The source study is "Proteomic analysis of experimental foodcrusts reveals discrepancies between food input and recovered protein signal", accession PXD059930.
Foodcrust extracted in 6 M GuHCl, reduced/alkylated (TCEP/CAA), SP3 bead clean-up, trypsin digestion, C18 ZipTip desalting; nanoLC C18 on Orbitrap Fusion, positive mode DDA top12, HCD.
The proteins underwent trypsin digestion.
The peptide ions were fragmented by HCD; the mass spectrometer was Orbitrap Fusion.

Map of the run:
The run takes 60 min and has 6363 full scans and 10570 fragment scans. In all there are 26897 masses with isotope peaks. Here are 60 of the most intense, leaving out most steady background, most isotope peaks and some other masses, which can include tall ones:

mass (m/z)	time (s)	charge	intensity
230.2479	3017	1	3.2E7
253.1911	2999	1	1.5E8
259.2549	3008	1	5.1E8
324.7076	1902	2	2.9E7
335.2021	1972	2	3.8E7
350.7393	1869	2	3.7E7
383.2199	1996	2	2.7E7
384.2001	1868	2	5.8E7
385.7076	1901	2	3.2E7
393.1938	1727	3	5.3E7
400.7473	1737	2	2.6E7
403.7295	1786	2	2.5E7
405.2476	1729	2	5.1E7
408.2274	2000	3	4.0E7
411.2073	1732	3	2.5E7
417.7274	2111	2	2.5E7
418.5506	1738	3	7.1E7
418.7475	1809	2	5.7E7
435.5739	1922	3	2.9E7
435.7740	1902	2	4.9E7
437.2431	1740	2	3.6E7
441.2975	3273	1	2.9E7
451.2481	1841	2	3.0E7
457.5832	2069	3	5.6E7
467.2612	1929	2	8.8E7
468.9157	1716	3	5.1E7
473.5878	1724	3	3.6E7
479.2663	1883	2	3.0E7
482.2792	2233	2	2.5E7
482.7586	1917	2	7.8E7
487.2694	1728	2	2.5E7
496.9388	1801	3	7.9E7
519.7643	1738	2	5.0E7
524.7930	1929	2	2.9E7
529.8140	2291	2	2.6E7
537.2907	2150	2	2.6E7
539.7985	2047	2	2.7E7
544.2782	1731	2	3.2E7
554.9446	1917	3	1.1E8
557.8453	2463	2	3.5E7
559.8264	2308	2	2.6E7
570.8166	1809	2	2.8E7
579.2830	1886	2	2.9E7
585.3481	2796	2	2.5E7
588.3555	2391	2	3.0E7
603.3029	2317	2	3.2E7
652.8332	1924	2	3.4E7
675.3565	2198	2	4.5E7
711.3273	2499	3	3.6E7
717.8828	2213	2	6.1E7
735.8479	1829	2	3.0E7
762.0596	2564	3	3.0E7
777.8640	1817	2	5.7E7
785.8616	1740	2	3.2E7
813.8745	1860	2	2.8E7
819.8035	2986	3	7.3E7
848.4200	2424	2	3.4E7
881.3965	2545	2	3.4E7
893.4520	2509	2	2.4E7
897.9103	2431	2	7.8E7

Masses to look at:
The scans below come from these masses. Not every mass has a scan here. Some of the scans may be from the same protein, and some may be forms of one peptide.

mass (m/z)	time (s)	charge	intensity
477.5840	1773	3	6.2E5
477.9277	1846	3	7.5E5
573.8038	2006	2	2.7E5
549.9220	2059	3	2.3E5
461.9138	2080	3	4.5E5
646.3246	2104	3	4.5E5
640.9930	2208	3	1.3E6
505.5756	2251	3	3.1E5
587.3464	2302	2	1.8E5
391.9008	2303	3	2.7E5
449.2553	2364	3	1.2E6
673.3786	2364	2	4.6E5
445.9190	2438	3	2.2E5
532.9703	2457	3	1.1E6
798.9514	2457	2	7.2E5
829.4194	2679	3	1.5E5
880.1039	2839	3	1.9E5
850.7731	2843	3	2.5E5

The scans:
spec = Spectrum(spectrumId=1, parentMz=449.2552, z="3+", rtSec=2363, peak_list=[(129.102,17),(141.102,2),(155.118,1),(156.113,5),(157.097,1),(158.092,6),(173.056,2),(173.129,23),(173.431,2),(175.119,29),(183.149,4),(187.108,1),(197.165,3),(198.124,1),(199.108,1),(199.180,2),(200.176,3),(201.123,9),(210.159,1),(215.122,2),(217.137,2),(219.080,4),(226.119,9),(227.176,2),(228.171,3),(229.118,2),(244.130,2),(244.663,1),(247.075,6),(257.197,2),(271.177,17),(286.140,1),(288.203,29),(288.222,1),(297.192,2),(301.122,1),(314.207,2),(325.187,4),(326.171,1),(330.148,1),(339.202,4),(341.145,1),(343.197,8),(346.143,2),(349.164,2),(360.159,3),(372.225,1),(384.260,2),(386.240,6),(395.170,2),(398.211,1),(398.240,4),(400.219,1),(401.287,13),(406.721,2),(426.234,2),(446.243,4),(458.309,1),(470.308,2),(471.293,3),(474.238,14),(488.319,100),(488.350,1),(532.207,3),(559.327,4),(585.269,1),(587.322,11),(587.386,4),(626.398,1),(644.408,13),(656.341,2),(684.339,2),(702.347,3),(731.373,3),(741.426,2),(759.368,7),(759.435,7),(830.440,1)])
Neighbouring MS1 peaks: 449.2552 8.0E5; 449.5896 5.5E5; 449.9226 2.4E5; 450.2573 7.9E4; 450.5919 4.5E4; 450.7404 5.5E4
Annotation:
| m/z | ion |
|---|---|
| 488.32 | y4 |
| 288.20 | y2 |
| 175.12 | y1 |
| 173.13 | SI-CO internal |
| 129.10 | GV-CO internal |
| 271.18 | y2-NH3 |
| 474.24 | b4 |
| 644.41 | y6 |
| 401.29 | y3 |
| 587.32 | b5 |
| 201.12 | SI internal |
| 226.12 | GVS-H2O internal |
| 343.20 | b3 |
| 759.37 | b7 |
| 759.44 | y7 |
| 247.08 | DM internal |
| 158.09 | y1-NH3 |
| 559.33 | a5 |
| 446.24 | a4 |
| 219.08 | DM-CO internal |
| 587.39 | y5 |
| 325.19 | b3-H2O |
| 200.18 | a2 |
| 731.37 | a7 |
| 228.17 | b2 |
| 702.35 | b6 |
| 360.16 | DML internal |
| 471.29 | y4-NH3 |
| 314.21 | SIL internal |
| 684.34 | b6-H2O |
| 229.12 | LD internal |
| 741.43 | y7-H2O |
| 346.14 | VDM internal |
| 470.31 | y4-H2O |
| 244.13 | GVS internal |
| 199.18 | IL-CO internal |
| 384.26 | y3-NH3 |
| 173.06 | DG internal |
| 227.18 | IL internal |
| 157.10 | GV internal |
| 626.40 | y6-H2O |
| 210.16 | b2-H2O |
| 326.17 | b3-NH3 |
| 187.11 | VS internal |
| 244.66 | y4 2+ |
| 286.14 | LDG internal |
Leading candidate: KVDMLDGVSILR
Confidence: 99%
Other possibilities: -
Source protein: Large ribosomal subunit protein uL6 alpha-beta domain-containing protein (BVRB_3g050740, A0A0J8FKL0)

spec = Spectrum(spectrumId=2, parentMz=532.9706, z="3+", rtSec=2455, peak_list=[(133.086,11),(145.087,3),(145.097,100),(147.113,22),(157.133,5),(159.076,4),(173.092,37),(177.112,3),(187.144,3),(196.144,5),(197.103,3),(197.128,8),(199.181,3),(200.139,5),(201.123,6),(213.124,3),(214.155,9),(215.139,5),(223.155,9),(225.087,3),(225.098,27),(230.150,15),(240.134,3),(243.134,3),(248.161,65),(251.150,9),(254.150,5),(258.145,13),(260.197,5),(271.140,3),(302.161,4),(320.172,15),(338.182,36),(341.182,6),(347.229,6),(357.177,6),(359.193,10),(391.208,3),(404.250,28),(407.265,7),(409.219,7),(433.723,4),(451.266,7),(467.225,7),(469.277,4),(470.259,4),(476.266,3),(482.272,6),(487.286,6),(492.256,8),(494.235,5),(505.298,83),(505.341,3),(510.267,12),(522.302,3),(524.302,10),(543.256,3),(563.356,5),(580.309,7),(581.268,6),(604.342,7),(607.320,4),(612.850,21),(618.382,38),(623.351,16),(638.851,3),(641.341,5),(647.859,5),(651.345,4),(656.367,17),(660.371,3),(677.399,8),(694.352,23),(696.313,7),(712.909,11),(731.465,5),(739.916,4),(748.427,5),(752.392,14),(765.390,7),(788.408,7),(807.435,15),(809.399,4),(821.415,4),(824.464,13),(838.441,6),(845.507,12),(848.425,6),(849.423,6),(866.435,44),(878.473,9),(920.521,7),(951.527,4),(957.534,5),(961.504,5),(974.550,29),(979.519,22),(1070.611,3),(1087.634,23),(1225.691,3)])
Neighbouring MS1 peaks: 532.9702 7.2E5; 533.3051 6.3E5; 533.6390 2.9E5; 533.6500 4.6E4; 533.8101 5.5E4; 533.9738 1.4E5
Annotation:
| m/z | ion |
|---|---|
| 145.10 | a2 |
| 505.30 | y5 |
| 248.16 | y2 |
| 866.44 | b8 |
| 618.38 | y6 |
| 173.09 | b2 |
| 338.18 | ISH internal |
| 974.55 | y9 |
| 404.25 | y4 |
| 225.10 | SH internal |
| 1087.63 | y10 |
| 979.52 | b9 |
| 147.11 | y1 |
| 612.85 | y11 2+ |
| 656.37 | y12 2+ |
| 623.35 | b6 |
| 230.15 | y2-H2O |
| 320.17 | ISH-H2O internal |
| 752.39 | b7 |
| 258.15 | TGV internal |
| 845.51 | y8 |
| 510.27 | b5 |
| 712.91 | y13 2+ |
| 359.19 | TGVT internal |
| 251.15 | HI internal |
| 223.16 | HI-CO internal |
| 492.26 | b5-H2O |
| 197.13 | IT-H2O internal |
| 604.34 | y11-NH3 2+ |
| 467.23 | SHIE internal |
| 409.22 | AISH internal |
| 451.27 | ISHI internal |
| 482.27 | a5 |
| 347.23 | y3 |
| 838.44 | a8 |
| 357.18 | IEN internal |
| 487.29 | y5-H2O |
| 201.12 | IS internal |
| 849.42 | b8-H2O M+1 |
| 848.43 | b8-H2O |
| 731.47 | y7 |
| 494.24 | HIEN internal |
| 215.14 | IT internal |
| 748.43 | y14 2+ |
| 647.86 | y12-NH3 2+ |
| 961.50 | b9-H2O |
| 159.08 | TG internal |
| 951.53 | a9 |
| 470.26 | IENL internal |
| 433.72 | b8 2+ |
| 739.92 | y14-NH3 2+ |
| 187.14 | IT-CO internal |
| 243.13 | IE internal |
| 197.10 | SH-CO internal |
| 1070.61 | y10-NH3 |
| 240.13 | TGV-H2O internal |
Leading candidate: TAISHIENLITGVTK
Confidence: 99%
Other possibilities: -
Source protein: Large ribosomal subunit protein uL6 alpha-beta domain-containing protein (BVRB_3g050740, A0A0J8FKL0)

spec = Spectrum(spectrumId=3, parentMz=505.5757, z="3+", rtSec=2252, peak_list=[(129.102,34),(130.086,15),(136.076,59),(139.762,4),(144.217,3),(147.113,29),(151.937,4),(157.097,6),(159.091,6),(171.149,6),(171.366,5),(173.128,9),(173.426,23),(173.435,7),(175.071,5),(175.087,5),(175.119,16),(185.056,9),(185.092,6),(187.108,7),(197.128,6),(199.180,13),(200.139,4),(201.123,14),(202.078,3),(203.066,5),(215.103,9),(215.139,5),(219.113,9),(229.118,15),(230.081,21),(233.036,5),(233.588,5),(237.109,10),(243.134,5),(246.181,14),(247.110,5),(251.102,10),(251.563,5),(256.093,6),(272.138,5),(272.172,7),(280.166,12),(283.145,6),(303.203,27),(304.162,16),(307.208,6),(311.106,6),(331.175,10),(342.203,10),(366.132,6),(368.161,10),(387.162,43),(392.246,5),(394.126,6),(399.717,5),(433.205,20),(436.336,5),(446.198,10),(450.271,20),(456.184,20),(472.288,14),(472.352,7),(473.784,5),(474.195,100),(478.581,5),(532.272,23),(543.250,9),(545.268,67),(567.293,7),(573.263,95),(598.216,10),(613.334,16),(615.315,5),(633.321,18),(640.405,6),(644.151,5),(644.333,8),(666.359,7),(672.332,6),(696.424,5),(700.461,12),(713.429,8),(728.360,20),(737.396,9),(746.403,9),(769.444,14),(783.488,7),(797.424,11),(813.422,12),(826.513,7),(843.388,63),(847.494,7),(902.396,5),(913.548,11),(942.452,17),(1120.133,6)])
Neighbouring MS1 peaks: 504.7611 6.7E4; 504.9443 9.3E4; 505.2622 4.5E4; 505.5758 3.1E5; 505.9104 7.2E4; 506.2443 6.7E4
Annotation:
| m/z | ion |
|---|---|
| 474.20 | b4 |
| 573.26 | b5 |
| 545.27 | a5 |
| 843.39 | y7 |
| 136.08 | imm. Y |
| 387.16 | b3 |
| 129.10 | y1-H2O |
| 147.11 | y1 |
| 303.20 | y3 |
| 728.36 | y6 |
| 456.18 | b4-H2O |
| 450.27 | y4 |
| 942.45 | y8 |
| 613.33 | y5 |
| 130.09 | y1-NH3 |
| 246.18 | y2 |
| 368.16 | YFG internal |
| 446.20 | a4 |
| 185.06 | DS-H2O internal |
| 215.10 | VD internal |
| 644.33 | a6 |
| 187.11 | SV internal |
| 394.13 | DDY internal |
| 157.10 | GV internal |
| 672.33 | b6 |
| 272.14 | b2 |
| 175.07 | DS-CO internal |
| 203.07 | DS internal |
Leading candidate: RDDSVVDDYFGVK
Confidence: 99%
Other possibilities: -
Source protein: Prolyl endopeptidase (BVRB_008180, A0A0J8B2U4)

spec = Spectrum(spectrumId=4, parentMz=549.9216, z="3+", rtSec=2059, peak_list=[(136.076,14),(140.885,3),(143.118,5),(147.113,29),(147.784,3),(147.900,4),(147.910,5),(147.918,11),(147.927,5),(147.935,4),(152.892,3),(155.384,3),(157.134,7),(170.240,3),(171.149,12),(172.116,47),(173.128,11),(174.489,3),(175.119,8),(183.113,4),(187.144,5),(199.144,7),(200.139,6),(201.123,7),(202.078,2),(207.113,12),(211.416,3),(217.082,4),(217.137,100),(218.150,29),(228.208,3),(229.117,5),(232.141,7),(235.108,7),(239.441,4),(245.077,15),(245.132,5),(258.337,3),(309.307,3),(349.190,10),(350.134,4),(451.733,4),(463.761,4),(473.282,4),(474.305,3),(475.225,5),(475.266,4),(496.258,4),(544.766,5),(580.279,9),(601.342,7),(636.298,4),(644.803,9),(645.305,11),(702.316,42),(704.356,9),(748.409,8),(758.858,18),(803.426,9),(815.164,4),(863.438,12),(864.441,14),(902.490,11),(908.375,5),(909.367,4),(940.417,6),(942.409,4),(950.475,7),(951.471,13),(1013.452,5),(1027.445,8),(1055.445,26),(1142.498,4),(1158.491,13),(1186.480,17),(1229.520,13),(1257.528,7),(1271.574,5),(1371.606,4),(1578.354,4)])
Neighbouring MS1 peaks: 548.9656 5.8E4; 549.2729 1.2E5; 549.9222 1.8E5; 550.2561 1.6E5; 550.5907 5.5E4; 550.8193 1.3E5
Annotation:
| m/z | ion |
|---|---|
| 217.14 | a2 |
| 702.32 | y12 2+ |
| 147.11 | y1 |
| 218.15 | y2 |
| 758.86 | y13 2+ |
| 136.08 | imm. Y |
| 645.31 | y11 2+ M+1 |
| 349.19 | y3 |
| 644.80 | y11 2+ |
| 580.28 | y10 2+ |
| 201.12 | y2-NH3 |
| 200.14 | y2-H2O |
| 1271.57 | y11-NH3 |
| 245.13 | b2 |
| 544.77 | y9 2+ |
| 496.26 | y4 |
| 451.73 | y7 2+ |
Leading candidate: MIDEAADRYSFMAK
Confidence: 99%
Other possibilities: -
Source protein: Prolyl endopeptidase (BVRB_008180, A0A0J8B2U4)

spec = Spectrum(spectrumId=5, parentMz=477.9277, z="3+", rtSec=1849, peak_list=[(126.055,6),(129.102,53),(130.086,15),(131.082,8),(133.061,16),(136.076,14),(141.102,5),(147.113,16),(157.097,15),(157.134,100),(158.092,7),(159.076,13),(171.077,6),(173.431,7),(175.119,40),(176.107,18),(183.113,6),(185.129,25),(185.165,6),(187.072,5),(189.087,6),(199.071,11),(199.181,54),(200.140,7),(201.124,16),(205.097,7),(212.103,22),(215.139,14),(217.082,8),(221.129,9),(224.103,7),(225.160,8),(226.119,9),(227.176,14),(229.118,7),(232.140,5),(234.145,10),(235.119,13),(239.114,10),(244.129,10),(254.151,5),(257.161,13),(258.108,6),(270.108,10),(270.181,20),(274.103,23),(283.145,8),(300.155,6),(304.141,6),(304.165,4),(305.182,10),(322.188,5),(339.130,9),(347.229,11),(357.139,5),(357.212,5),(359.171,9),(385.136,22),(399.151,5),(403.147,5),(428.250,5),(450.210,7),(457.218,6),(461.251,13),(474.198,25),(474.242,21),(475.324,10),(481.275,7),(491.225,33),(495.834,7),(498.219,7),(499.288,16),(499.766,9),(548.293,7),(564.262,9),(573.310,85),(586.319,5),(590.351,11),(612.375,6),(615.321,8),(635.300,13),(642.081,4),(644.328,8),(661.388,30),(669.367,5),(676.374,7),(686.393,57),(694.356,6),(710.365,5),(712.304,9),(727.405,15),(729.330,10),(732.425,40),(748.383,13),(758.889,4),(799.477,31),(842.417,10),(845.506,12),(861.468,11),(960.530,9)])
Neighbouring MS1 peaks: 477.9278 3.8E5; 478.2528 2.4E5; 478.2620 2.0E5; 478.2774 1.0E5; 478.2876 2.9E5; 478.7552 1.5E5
Annotation:
| m/z | ion |
|---|---|
| 157.13 | a2 |
| 129.10 | y1-H2O |
| 732.43 | y7 |
| 661.39 | y6 |
| 185.13 | b2 |
| 274.10 | SAD internal |
| 147.11 | y1 |
| 130.09 | y1-NH3 |
| 845.51 | y8 |
| 590.35 | y5 |
| 347.23 | y3 |
| 234.15 | y2 |
| 475.32 | y4 |
| 960.53 | y9 |
| 615.32 | y12-H2O 2+ |
| 258.11 | AAD internal |
| 300.16 | ADL internal |
| 357.21 | DKL internal |
| 403.15 | ESAD internal |
| 428.25 | ADKL internal |
Leading candidate: ALESADLAADKLSK
Confidence: 99%
Other possibilities: -
Source protein: 3-oxoacyl-[acyl-carrier-protein] synthase I, chloroplastic (BVRB_003100, A0A0J8B483)
Probably mixed in: GVLIVNNAR (2+, m/z 478.29): b2 157.10, y1 175.12, b3 270.18, y4 474.24, y5 573.31, y6 686.39, y7 799.48

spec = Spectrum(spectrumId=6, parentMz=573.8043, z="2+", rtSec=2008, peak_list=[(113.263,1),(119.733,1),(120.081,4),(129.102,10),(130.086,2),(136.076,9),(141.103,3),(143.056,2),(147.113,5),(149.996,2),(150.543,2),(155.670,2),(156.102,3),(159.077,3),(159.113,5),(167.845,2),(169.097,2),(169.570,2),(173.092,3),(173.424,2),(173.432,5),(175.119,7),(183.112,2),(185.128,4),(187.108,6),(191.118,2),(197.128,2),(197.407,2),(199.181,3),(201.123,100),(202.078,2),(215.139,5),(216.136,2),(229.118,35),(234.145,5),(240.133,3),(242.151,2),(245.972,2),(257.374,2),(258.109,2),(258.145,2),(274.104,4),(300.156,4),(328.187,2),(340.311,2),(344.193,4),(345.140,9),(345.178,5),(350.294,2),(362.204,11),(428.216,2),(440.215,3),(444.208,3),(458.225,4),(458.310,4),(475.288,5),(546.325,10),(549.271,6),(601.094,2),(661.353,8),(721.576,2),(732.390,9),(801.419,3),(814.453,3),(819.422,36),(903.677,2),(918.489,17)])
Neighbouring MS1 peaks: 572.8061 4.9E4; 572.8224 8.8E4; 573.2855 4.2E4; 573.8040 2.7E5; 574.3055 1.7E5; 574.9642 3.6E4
Annotation:
| m/z | ion |
|---|---|
| 201.12 | a2 |
| 819.42 | y8 |
| 229.12 | b2 |
| 918.49 | y9 |
| 362.20 | y3 |
| 129.10 | y1-H2O |
| 546.33 | y5 |
| 732.39 | y7 |
| 345.14 | SADA internal |
| 661.35 | y6 |
| 187.11 | VS internal |
| 345.18 | y3-NH3 |
| 234.15 | y2 |
| 147.11 | y1 |
| 159.11 | VS-CO internal |
| 475.29 | y4 |
| 274.10 | SAD internal |
| 344.19 | y3-H2O |
| 300.16 | DAL internal |
| 185.13 | AL internal |
| 159.08 | SA internal |
| 240.13 | VSA-H2O internal |
| 242.15 | LQ internal |
| 328.19 | b3 |
| 130.09 | y1-NH3 |
| 216.14 | y2-H2O |
| 258.15 | VSA internal |
| 169.10 | VS-H2O internal |
| 428.22 | DALQ internal |
| 258.11 | ADA internal |
Leading candidate: DIVSADALQSK
Confidence: 99%
Other possibilities: -
Source protein: 60S ribosomal protein L27 (BVRB_012510, A0A0J8B5D6)

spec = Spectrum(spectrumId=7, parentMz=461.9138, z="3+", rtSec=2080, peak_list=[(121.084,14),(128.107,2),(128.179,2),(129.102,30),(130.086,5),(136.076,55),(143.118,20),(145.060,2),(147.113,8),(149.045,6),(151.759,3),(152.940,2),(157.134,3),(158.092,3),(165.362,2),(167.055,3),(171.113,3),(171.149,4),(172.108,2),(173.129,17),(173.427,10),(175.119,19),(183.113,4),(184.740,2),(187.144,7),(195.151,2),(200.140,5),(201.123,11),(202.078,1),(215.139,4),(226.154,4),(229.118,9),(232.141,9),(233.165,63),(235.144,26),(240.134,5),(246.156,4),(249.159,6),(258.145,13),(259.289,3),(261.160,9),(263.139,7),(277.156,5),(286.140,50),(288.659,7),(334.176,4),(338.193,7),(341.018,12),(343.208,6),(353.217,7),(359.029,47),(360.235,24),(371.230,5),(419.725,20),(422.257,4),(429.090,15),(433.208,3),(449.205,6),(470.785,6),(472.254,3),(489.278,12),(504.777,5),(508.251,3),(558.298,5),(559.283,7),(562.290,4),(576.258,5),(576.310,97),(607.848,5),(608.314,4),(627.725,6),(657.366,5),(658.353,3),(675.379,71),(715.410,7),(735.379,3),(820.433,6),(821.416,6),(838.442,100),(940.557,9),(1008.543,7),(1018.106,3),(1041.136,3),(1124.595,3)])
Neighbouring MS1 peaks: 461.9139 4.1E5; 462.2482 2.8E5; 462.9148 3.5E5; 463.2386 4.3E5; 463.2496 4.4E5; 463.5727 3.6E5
Annotation:
| m/z | ion |
|---|---|
| 838.44 | y7 |
| 576.31 | y5 |
| 675.38 | y6 |
| 233.17 | a2 |
| 136.08 | imm. Y |
| 286.14 | LDG internal |
| 235.14 | YV-CO internal |
| 360.24 | y3 |
| 419.73 | y7 2+ |
| 143.12 | GI-CO internal |
| 175.12 | y1 |
| 258.15 | EK internal |
| 489.28 | y4 |
| 201.12 | LD-CO internal |
| 229.12 | LD internal |
| 232.14 | y2 |
| 261.16 | b2 |
| 288.66 | y5 2+ |
| 559.28 | y5-NH3 |
| 338.19 | y6 2+ |
| 1008.54 | y9 |
| 263.14 | YV internal |
| 449.21 | DGIY internal |
| 343.21 | y3-NH3 |
| 821.42 | y7-NH3 |
| 249.16 | IY-CO internal |
| 820.43 | y7-H2O |
| 240.13 | EK-H2O internal |
| 277.16 | IY internal |
| 657.37 | y6-H2O |
| 504.78 | y9 2+ |
| 558.30 | y5-H2O |
| 334.18 | GIY internal |
| 562.29 | y10 2+ |
| 171.11 | GI internal |
| 658.35 | y6-NH3 |
| 472.25 | y4-NH3 |
| 158.09 | y1-NH3 |
| 433.21 | b4 |
| 172.11 | y3-NH3 2+ |
Leading candidate: FLDGIYVSEKGR
Confidence: 99%
Other possibilities: -
Source protein: Large ribosomal subunit protein uL6 alpha-beta domain-containing protein (BVRB_3g050740, A0A0J8FKL0)

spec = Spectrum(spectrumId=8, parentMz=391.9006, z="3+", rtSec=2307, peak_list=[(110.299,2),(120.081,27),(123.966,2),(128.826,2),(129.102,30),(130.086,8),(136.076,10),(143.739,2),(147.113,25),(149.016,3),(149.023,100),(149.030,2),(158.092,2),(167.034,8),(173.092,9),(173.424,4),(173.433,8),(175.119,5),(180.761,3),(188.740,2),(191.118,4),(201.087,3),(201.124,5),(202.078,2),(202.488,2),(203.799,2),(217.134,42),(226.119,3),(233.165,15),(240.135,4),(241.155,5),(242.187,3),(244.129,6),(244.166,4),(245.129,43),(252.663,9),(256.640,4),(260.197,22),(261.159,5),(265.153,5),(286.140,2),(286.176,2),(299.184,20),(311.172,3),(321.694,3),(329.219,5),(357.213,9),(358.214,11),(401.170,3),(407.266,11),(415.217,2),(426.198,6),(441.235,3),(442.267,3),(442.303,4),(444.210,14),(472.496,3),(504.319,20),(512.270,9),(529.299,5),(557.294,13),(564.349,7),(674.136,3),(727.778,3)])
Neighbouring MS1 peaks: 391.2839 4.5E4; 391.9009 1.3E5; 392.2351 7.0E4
Annotation:
| m/z | ion |
|---|---|
| 129.10 | y1-H2O |
| 120.08 | imm. F |
| 147.11 | y1 |
| 260.20 | y2 |
| 504.32 | y4 |
| 444.21 | b4 |
| 557.29 | b5 |
| 358.21 | LPF internal |
| 407.27 | y3 |
| 357.21 | KDL internal |
| 252.66 | y4 2+ |
| 173.09 | a2 |
| 130.09 | y1-NH3 |
| 426.20 | b4-H2O |
| 529.30 | a5 |
| 201.09 | b2 |
| 311.17 | b3-H2O |
| 242.19 | y2-H2O |
Leading candidate: AEKDLLPFIK
Confidence: 98%
Other possibilities: -
Source protein: Prolyl endopeptidase (BVRB_008180, A0A0J8B2U4)

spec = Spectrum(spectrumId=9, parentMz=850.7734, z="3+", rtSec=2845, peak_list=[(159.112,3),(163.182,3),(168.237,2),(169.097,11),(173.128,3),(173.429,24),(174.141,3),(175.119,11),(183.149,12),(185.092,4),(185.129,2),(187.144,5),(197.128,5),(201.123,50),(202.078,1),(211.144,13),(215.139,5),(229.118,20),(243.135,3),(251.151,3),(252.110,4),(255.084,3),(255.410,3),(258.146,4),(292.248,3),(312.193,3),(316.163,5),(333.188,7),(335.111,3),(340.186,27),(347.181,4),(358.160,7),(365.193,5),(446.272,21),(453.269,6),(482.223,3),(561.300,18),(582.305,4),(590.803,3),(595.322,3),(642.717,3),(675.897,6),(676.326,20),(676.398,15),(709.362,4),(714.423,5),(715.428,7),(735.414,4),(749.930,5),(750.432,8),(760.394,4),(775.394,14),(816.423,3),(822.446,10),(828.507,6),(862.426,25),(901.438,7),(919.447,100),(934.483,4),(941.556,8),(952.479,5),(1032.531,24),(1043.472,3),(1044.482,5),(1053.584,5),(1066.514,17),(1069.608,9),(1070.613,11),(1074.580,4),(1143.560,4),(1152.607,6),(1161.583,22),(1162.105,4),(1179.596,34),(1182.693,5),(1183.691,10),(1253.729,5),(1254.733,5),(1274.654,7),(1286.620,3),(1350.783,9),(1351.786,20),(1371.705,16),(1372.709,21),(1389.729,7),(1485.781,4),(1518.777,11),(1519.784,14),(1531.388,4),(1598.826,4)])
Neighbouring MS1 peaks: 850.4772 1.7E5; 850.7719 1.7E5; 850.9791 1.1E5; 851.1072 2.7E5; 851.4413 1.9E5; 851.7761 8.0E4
Annotation:
| m/z | ion |
|---|---|
| 919.45 | y9 |
| 201.12 | a2 |
| 1179.60 | b11 |
| 340.19 | PLE internal |
| 862.43 | y8 |
| 1032.53 | y10 |
| 1161.58 | y11 |
| 446.27 | y4 |
| 1372.71 | b13-NH3 |
| 229.12 | b2 |
| 676.33 | y6 |
| 561.30 | y5 |
| 1066.51 | b10 |
| 1371.71 | y13 |
| 775.39 | y7 |
| 1519.78 | b14 M+1 |
| 211.14 | LP internal |
| 183.15 | LP-CO internal |
| 175.12 | y1 |
| 1518.78 | b14 |
| 901.44 | y9-H2O |
| 1389.73 | b13 |
| 1274.65 | y12 |
| 333.19 | y3 |
| 358.16 | b3 |
| 453.27 | LPLE internal |
| 365.19 | LHN internal |
| 215.14 | LE-CO internal |
| 316.16 | y3-NH3 |
| 952.48 | b9 |
| 252.11 | HN internal |
| 1143.56 | y11-H2O |
| 1598.83 | y15 |
| 258.15 | GSL internal |
| 243.14 | LE internal |
| 251.15 | LH internal |
Leading candidate: DLESGSLLHNLPLEIGSVDDISAR
Confidence: 99%
Other possibilities: -
Source protein: Prolyl endopeptidase (BVRB_008180, A0A0J8B2U4)

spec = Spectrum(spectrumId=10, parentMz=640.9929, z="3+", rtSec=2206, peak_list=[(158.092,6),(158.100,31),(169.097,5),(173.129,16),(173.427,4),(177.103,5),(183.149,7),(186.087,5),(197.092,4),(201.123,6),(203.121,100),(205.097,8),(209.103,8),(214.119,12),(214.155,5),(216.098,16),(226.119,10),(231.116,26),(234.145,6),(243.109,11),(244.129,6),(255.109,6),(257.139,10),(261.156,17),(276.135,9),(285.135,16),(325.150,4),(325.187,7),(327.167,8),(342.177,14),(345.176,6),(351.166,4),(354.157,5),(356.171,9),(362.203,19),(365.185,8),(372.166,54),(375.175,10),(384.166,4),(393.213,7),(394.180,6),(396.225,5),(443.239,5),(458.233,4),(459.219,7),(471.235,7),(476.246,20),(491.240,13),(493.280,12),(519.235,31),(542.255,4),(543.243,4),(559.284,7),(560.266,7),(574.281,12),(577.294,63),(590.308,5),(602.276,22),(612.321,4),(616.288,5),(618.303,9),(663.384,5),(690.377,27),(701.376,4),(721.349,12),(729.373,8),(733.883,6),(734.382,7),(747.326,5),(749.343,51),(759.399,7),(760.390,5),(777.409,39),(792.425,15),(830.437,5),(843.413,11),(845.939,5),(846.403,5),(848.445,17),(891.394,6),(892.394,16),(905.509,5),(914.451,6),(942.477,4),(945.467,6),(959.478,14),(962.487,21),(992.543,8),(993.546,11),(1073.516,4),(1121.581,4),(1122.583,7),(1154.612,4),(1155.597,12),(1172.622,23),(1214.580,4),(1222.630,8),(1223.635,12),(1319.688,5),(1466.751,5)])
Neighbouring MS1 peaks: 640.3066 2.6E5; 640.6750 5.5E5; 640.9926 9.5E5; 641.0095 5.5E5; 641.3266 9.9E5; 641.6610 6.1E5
Annotation:
| m/z | ion |
|---|---|
| 203.12 | a2 |
| 577.29 | y5 |
| 372.17 | YAH internal |
| 749.34 | b6 |
| 777.41 | y7 |
| 519.24 | YAHF internal |
| 690.38 | y6 |
| 231.12 | b2 |
| 1172.62 | y11 |
| 602.28 | b5 |
| 962.49 | y9 |
| 476.25 | y4 |
| 362.20 | y3 |
| 848.45 | y8 |
| 261.16 | y2 |
| 285.14 | HF internal |
| 216.10 | TN internal |
| 173.13 | SI-CO internal |
| 959.48 | b8 |
| 574.28 | a5 |
| 1155.60 | y11-NH3 |
| 721.35 | a6 |
| 375.18 | b6 2+ |
| 257.14 | HF-CO internal |
| 356.17 | AHF internal |
| 209.10 | AH internal |
| 559.28 | y5-H2O |
| 325.19 | PIN internal |
| 759.40 | y7-H2O |
| 459.22 | y4-NH3 |
| 560.27 | y5-NH3 |
| 471.24 | b8-H2O 2+ |
| 394.18 | b3 |
| 201.12 | SI internal |
| 244.13 | y2-NH3 |
| 345.18 | y3-NH3 |
| 158.09 | NA-CO internal |
| 945.47 | y9-NH3 |
| 830.44 | y8-H2O |
| 845.94 | y15 2+ |
| 186.09 | NA internal |
| 846.40 | b7 |
| 760.39 | y7-NH3 |
| 1319.69 | y12 |
| 396.23 | PINA internal |
| 458.23 | y4-H2O |
| 1073.52 | b9 |
| 1154.61 | y11-H2O |
Leading candidate: MVYAHFPINASITNTNK
Confidence: 99%
Other possibilities: -
Source protein: Large ribosomal subunit protein uL6 alpha-beta domain-containing protein (BVRB_3g050740, A0A0J8FKL0)

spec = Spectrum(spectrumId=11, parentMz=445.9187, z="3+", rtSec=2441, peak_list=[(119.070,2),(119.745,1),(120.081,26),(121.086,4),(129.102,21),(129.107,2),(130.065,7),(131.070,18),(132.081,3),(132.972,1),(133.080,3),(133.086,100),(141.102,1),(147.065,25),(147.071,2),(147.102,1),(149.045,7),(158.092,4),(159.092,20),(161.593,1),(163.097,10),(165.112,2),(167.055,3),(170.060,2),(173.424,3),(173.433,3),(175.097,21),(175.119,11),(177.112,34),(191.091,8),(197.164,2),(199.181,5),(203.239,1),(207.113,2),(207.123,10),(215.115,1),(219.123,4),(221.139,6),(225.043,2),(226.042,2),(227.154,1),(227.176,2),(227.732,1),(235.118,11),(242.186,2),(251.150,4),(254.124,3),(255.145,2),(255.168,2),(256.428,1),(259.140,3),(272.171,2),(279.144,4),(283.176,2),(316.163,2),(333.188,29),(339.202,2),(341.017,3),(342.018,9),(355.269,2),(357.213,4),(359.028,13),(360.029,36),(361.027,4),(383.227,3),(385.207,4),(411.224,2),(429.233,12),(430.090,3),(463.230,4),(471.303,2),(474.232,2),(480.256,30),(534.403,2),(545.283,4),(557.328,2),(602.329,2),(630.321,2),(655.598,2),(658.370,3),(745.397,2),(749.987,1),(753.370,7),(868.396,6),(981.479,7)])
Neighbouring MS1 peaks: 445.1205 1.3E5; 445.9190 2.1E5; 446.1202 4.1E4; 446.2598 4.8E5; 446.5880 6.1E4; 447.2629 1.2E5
Annotation:
| m/z | ion |
|---|---|
| 480.26 | y4 |
| 333.19 | y3 |
| 120.08 | imm. F |
| 159.09 | imm. W |
| 175.12 | y1 |
| 981.48 | y8 |
| 753.37 | y6 |
| 868.40 | y7 |
| 199.18 | a2 |
| 158.09 | y1-NH3 |
| 121.09 | imm. F M+1 |
| 357.21 | KID internal |
| 463.23 | y4-NH3 |
| 259.14 | y2-NH3 |
| 227.18 | b2 |
| 316.16 | y3-NH3 |
| 355.27 | b3 |
Leading candidate: ILKIDSWFGTR
Confidence: 98%
Other possibilities: -
Source protein: Large ribosomal subunit protein uL6 alpha-beta domain-containing protein (BVRB_3g050740, A0A0J8FKL0)

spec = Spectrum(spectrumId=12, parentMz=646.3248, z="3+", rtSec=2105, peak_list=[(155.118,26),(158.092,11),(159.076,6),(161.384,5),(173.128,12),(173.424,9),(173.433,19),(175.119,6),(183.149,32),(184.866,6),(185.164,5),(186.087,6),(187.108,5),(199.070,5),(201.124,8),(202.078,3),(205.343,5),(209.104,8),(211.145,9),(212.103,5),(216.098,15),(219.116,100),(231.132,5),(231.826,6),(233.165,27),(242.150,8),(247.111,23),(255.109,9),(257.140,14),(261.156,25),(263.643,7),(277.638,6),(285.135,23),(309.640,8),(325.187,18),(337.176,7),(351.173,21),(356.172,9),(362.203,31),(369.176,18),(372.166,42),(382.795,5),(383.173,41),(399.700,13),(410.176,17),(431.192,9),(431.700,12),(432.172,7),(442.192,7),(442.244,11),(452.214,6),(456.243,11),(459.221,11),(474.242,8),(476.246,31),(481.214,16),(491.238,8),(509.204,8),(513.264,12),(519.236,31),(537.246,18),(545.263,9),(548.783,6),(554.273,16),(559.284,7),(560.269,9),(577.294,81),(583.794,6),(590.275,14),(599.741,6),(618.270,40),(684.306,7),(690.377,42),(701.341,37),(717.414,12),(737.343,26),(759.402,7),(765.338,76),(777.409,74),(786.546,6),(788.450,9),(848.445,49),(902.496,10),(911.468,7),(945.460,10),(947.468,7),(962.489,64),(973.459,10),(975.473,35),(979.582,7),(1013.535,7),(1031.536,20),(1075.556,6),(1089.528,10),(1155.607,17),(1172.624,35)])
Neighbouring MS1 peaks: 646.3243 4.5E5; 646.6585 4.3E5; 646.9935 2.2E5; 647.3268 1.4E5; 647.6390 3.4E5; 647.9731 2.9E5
Against scan 10, the neutral mass is about 16.00 Da heavier. Recurring here: that scan's y3, y4, y5, y6, y7, y8, y9 and y11. Shifted by that mass, divided by the ion's charge: that scan's b2 to 247.11, b3 to 410.18, b5 to 618.27, b6 to 765.34, b6 2+ to 383.17.
Annotation:
| m/z | ion |
|---|---|
| 219.12 | a2 |
| 577.29 | y5 |
| 765.34 | b6 |
| 777.41 | y7 |
| 962.49 | y9 |
| 848.45 | y8 |
| 690.38 | y6 |
| 372.17 | YAH internal |
| 383.17 | b6 2+ |
| 618.27 | b5 |
| 701.34 | b6-CH4SO |
| 975.47 | b8 |
| 1172.62 | y11 |
| 183.15 | PI-CO internal |
| 362.20 | y3 |
| 476.25 | y4 |
| 519.24 | YAHF internal |
| 737.34 | a6 |
| 261.16 | y2 |
| 285.14 | HF internal |
| 247.11 | b2 |
| 325.19 | PIN internal |
| 410.18 | b3 |
| 1155.61 | y11-NH3 |
| 554.27 | b5-CH4SO |
| 481.21 | b4 |
| 216.10 | TN internal |
| 590.28 | a5 |
| 257.14 | HF-CO internal |
| 431.70 | b7 2+ |
| 173.13 | SI-CO internal |
| 158.09 | NA-CO internal |
| 459.22 | y4-NH3 |
| 945.46 | y9-NH3 |
| 1089.53 | b9 |
| 545.26 | b9 2+ |
| 356.17 | AHF internal |
| 211.15 | PI internal |
| 560.27 | y5-NH3 |
| 201.12 | SI internal |
| 309.64 | b5 2+ |
| 209.10 | AH internal |
| 337.18 | y6-NH3 2+ |
| 559.28 | y5-H2O |
| 759.40 | y7-H2O |
| 186.09 | NA internal |
| 159.08 | AS internal |
Leading candidate: M[+15.9949]VYAHFPINASITNTNK
Confidence: 99%
Other possibilities: -
Source protein: Large ribosomal subunit protein uL6 alpha-beta domain-containing protein (BVRB_3g050740, A0A0J8FKL0)

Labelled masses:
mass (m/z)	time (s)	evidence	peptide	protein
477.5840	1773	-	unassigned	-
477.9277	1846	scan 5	ALESADLAADKLSK	3-oxoacyl-[acyl-carrier-protein] synthase I, chloroplastic (A0A0J8B483)
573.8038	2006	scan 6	DIVSADALQSK	60S ribosomal protein L27 (A0A0J8B5D6)
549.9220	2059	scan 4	MIDEAADRYSFMAK	Prolyl endopeptidase (A0A0J8B2U4)
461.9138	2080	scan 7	FLDGIYVSEKGR	Large ribosomal subunit protein uL6 alpha-beta domain-containing protein (A0A0J8FKL0)
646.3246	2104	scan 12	M[+15.9949]VYAHFPINASITNTNK	Large ribosomal subunit protein uL6 alpha-beta domain-containing protein (A0A0J8FKL0)
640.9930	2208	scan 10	MVYAHFPINASITNTNK	Large ribosomal subunit protein uL6 alpha-beta domain-containing protein (A0A0J8FKL0)
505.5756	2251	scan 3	RDDSVVDDYFGVK	Prolyl endopeptidase (A0A0J8B2U4)
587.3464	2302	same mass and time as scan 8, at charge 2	AEKDLLPFIK	Prolyl endopeptidase (A0A0J8B2U4)
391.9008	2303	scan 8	AEKDLLPFIK	Prolyl endopeptidase (A0A0J8B2U4)
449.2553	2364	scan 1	KVDMLDGVSILR	Large ribosomal subunit protein uL6 alpha-beta domain-containing protein (A0A0J8FKL0)
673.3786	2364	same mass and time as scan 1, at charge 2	KVDMLDGVSILR	Large ribosomal subunit protein uL6 alpha-beta domain-containing protein (A0A0J8FKL0)
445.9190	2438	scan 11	ILKIDSWFGTR	Large ribosomal subunit protein uL6 alpha-beta domain-containing protein (A0A0J8FKL0)
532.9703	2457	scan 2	TAISHIENLITGVTK	Large ribosomal subunit protein uL6 alpha-beta domain-containing protein (A0A0J8FKL0)
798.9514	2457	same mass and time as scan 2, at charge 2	TAISHIENLITGVTK	Large ribosomal subunit protein uL6 alpha-beta domain-containing protein (A0A0J8FKL0)
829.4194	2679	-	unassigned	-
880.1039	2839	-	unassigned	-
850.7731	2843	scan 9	DLESGSLLHNLPLEIGSVDDISAR	Prolyl endopeptidase (A0A0J8B2U4)

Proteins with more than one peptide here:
- Scans 1, 2, 7, 10, 11 and 12: 5 peptides of Large ribosomal subunit protein uL6 alpha-beta domain-containing protein (BVRB_3g050740, A0A0J8FKL0). These scans cover residues 56-66, 74-88, 96-112, 127-138 and 177-188 of its 193 residues.
- Scans 3, 4, 8 and 9: 4 peptides of Prolyl endopeptidase (BVRB_008180, A0A0J8B2U4). These scans cover residues 107-119, 377-386, 468-491 and 799-812 of its 820 residues.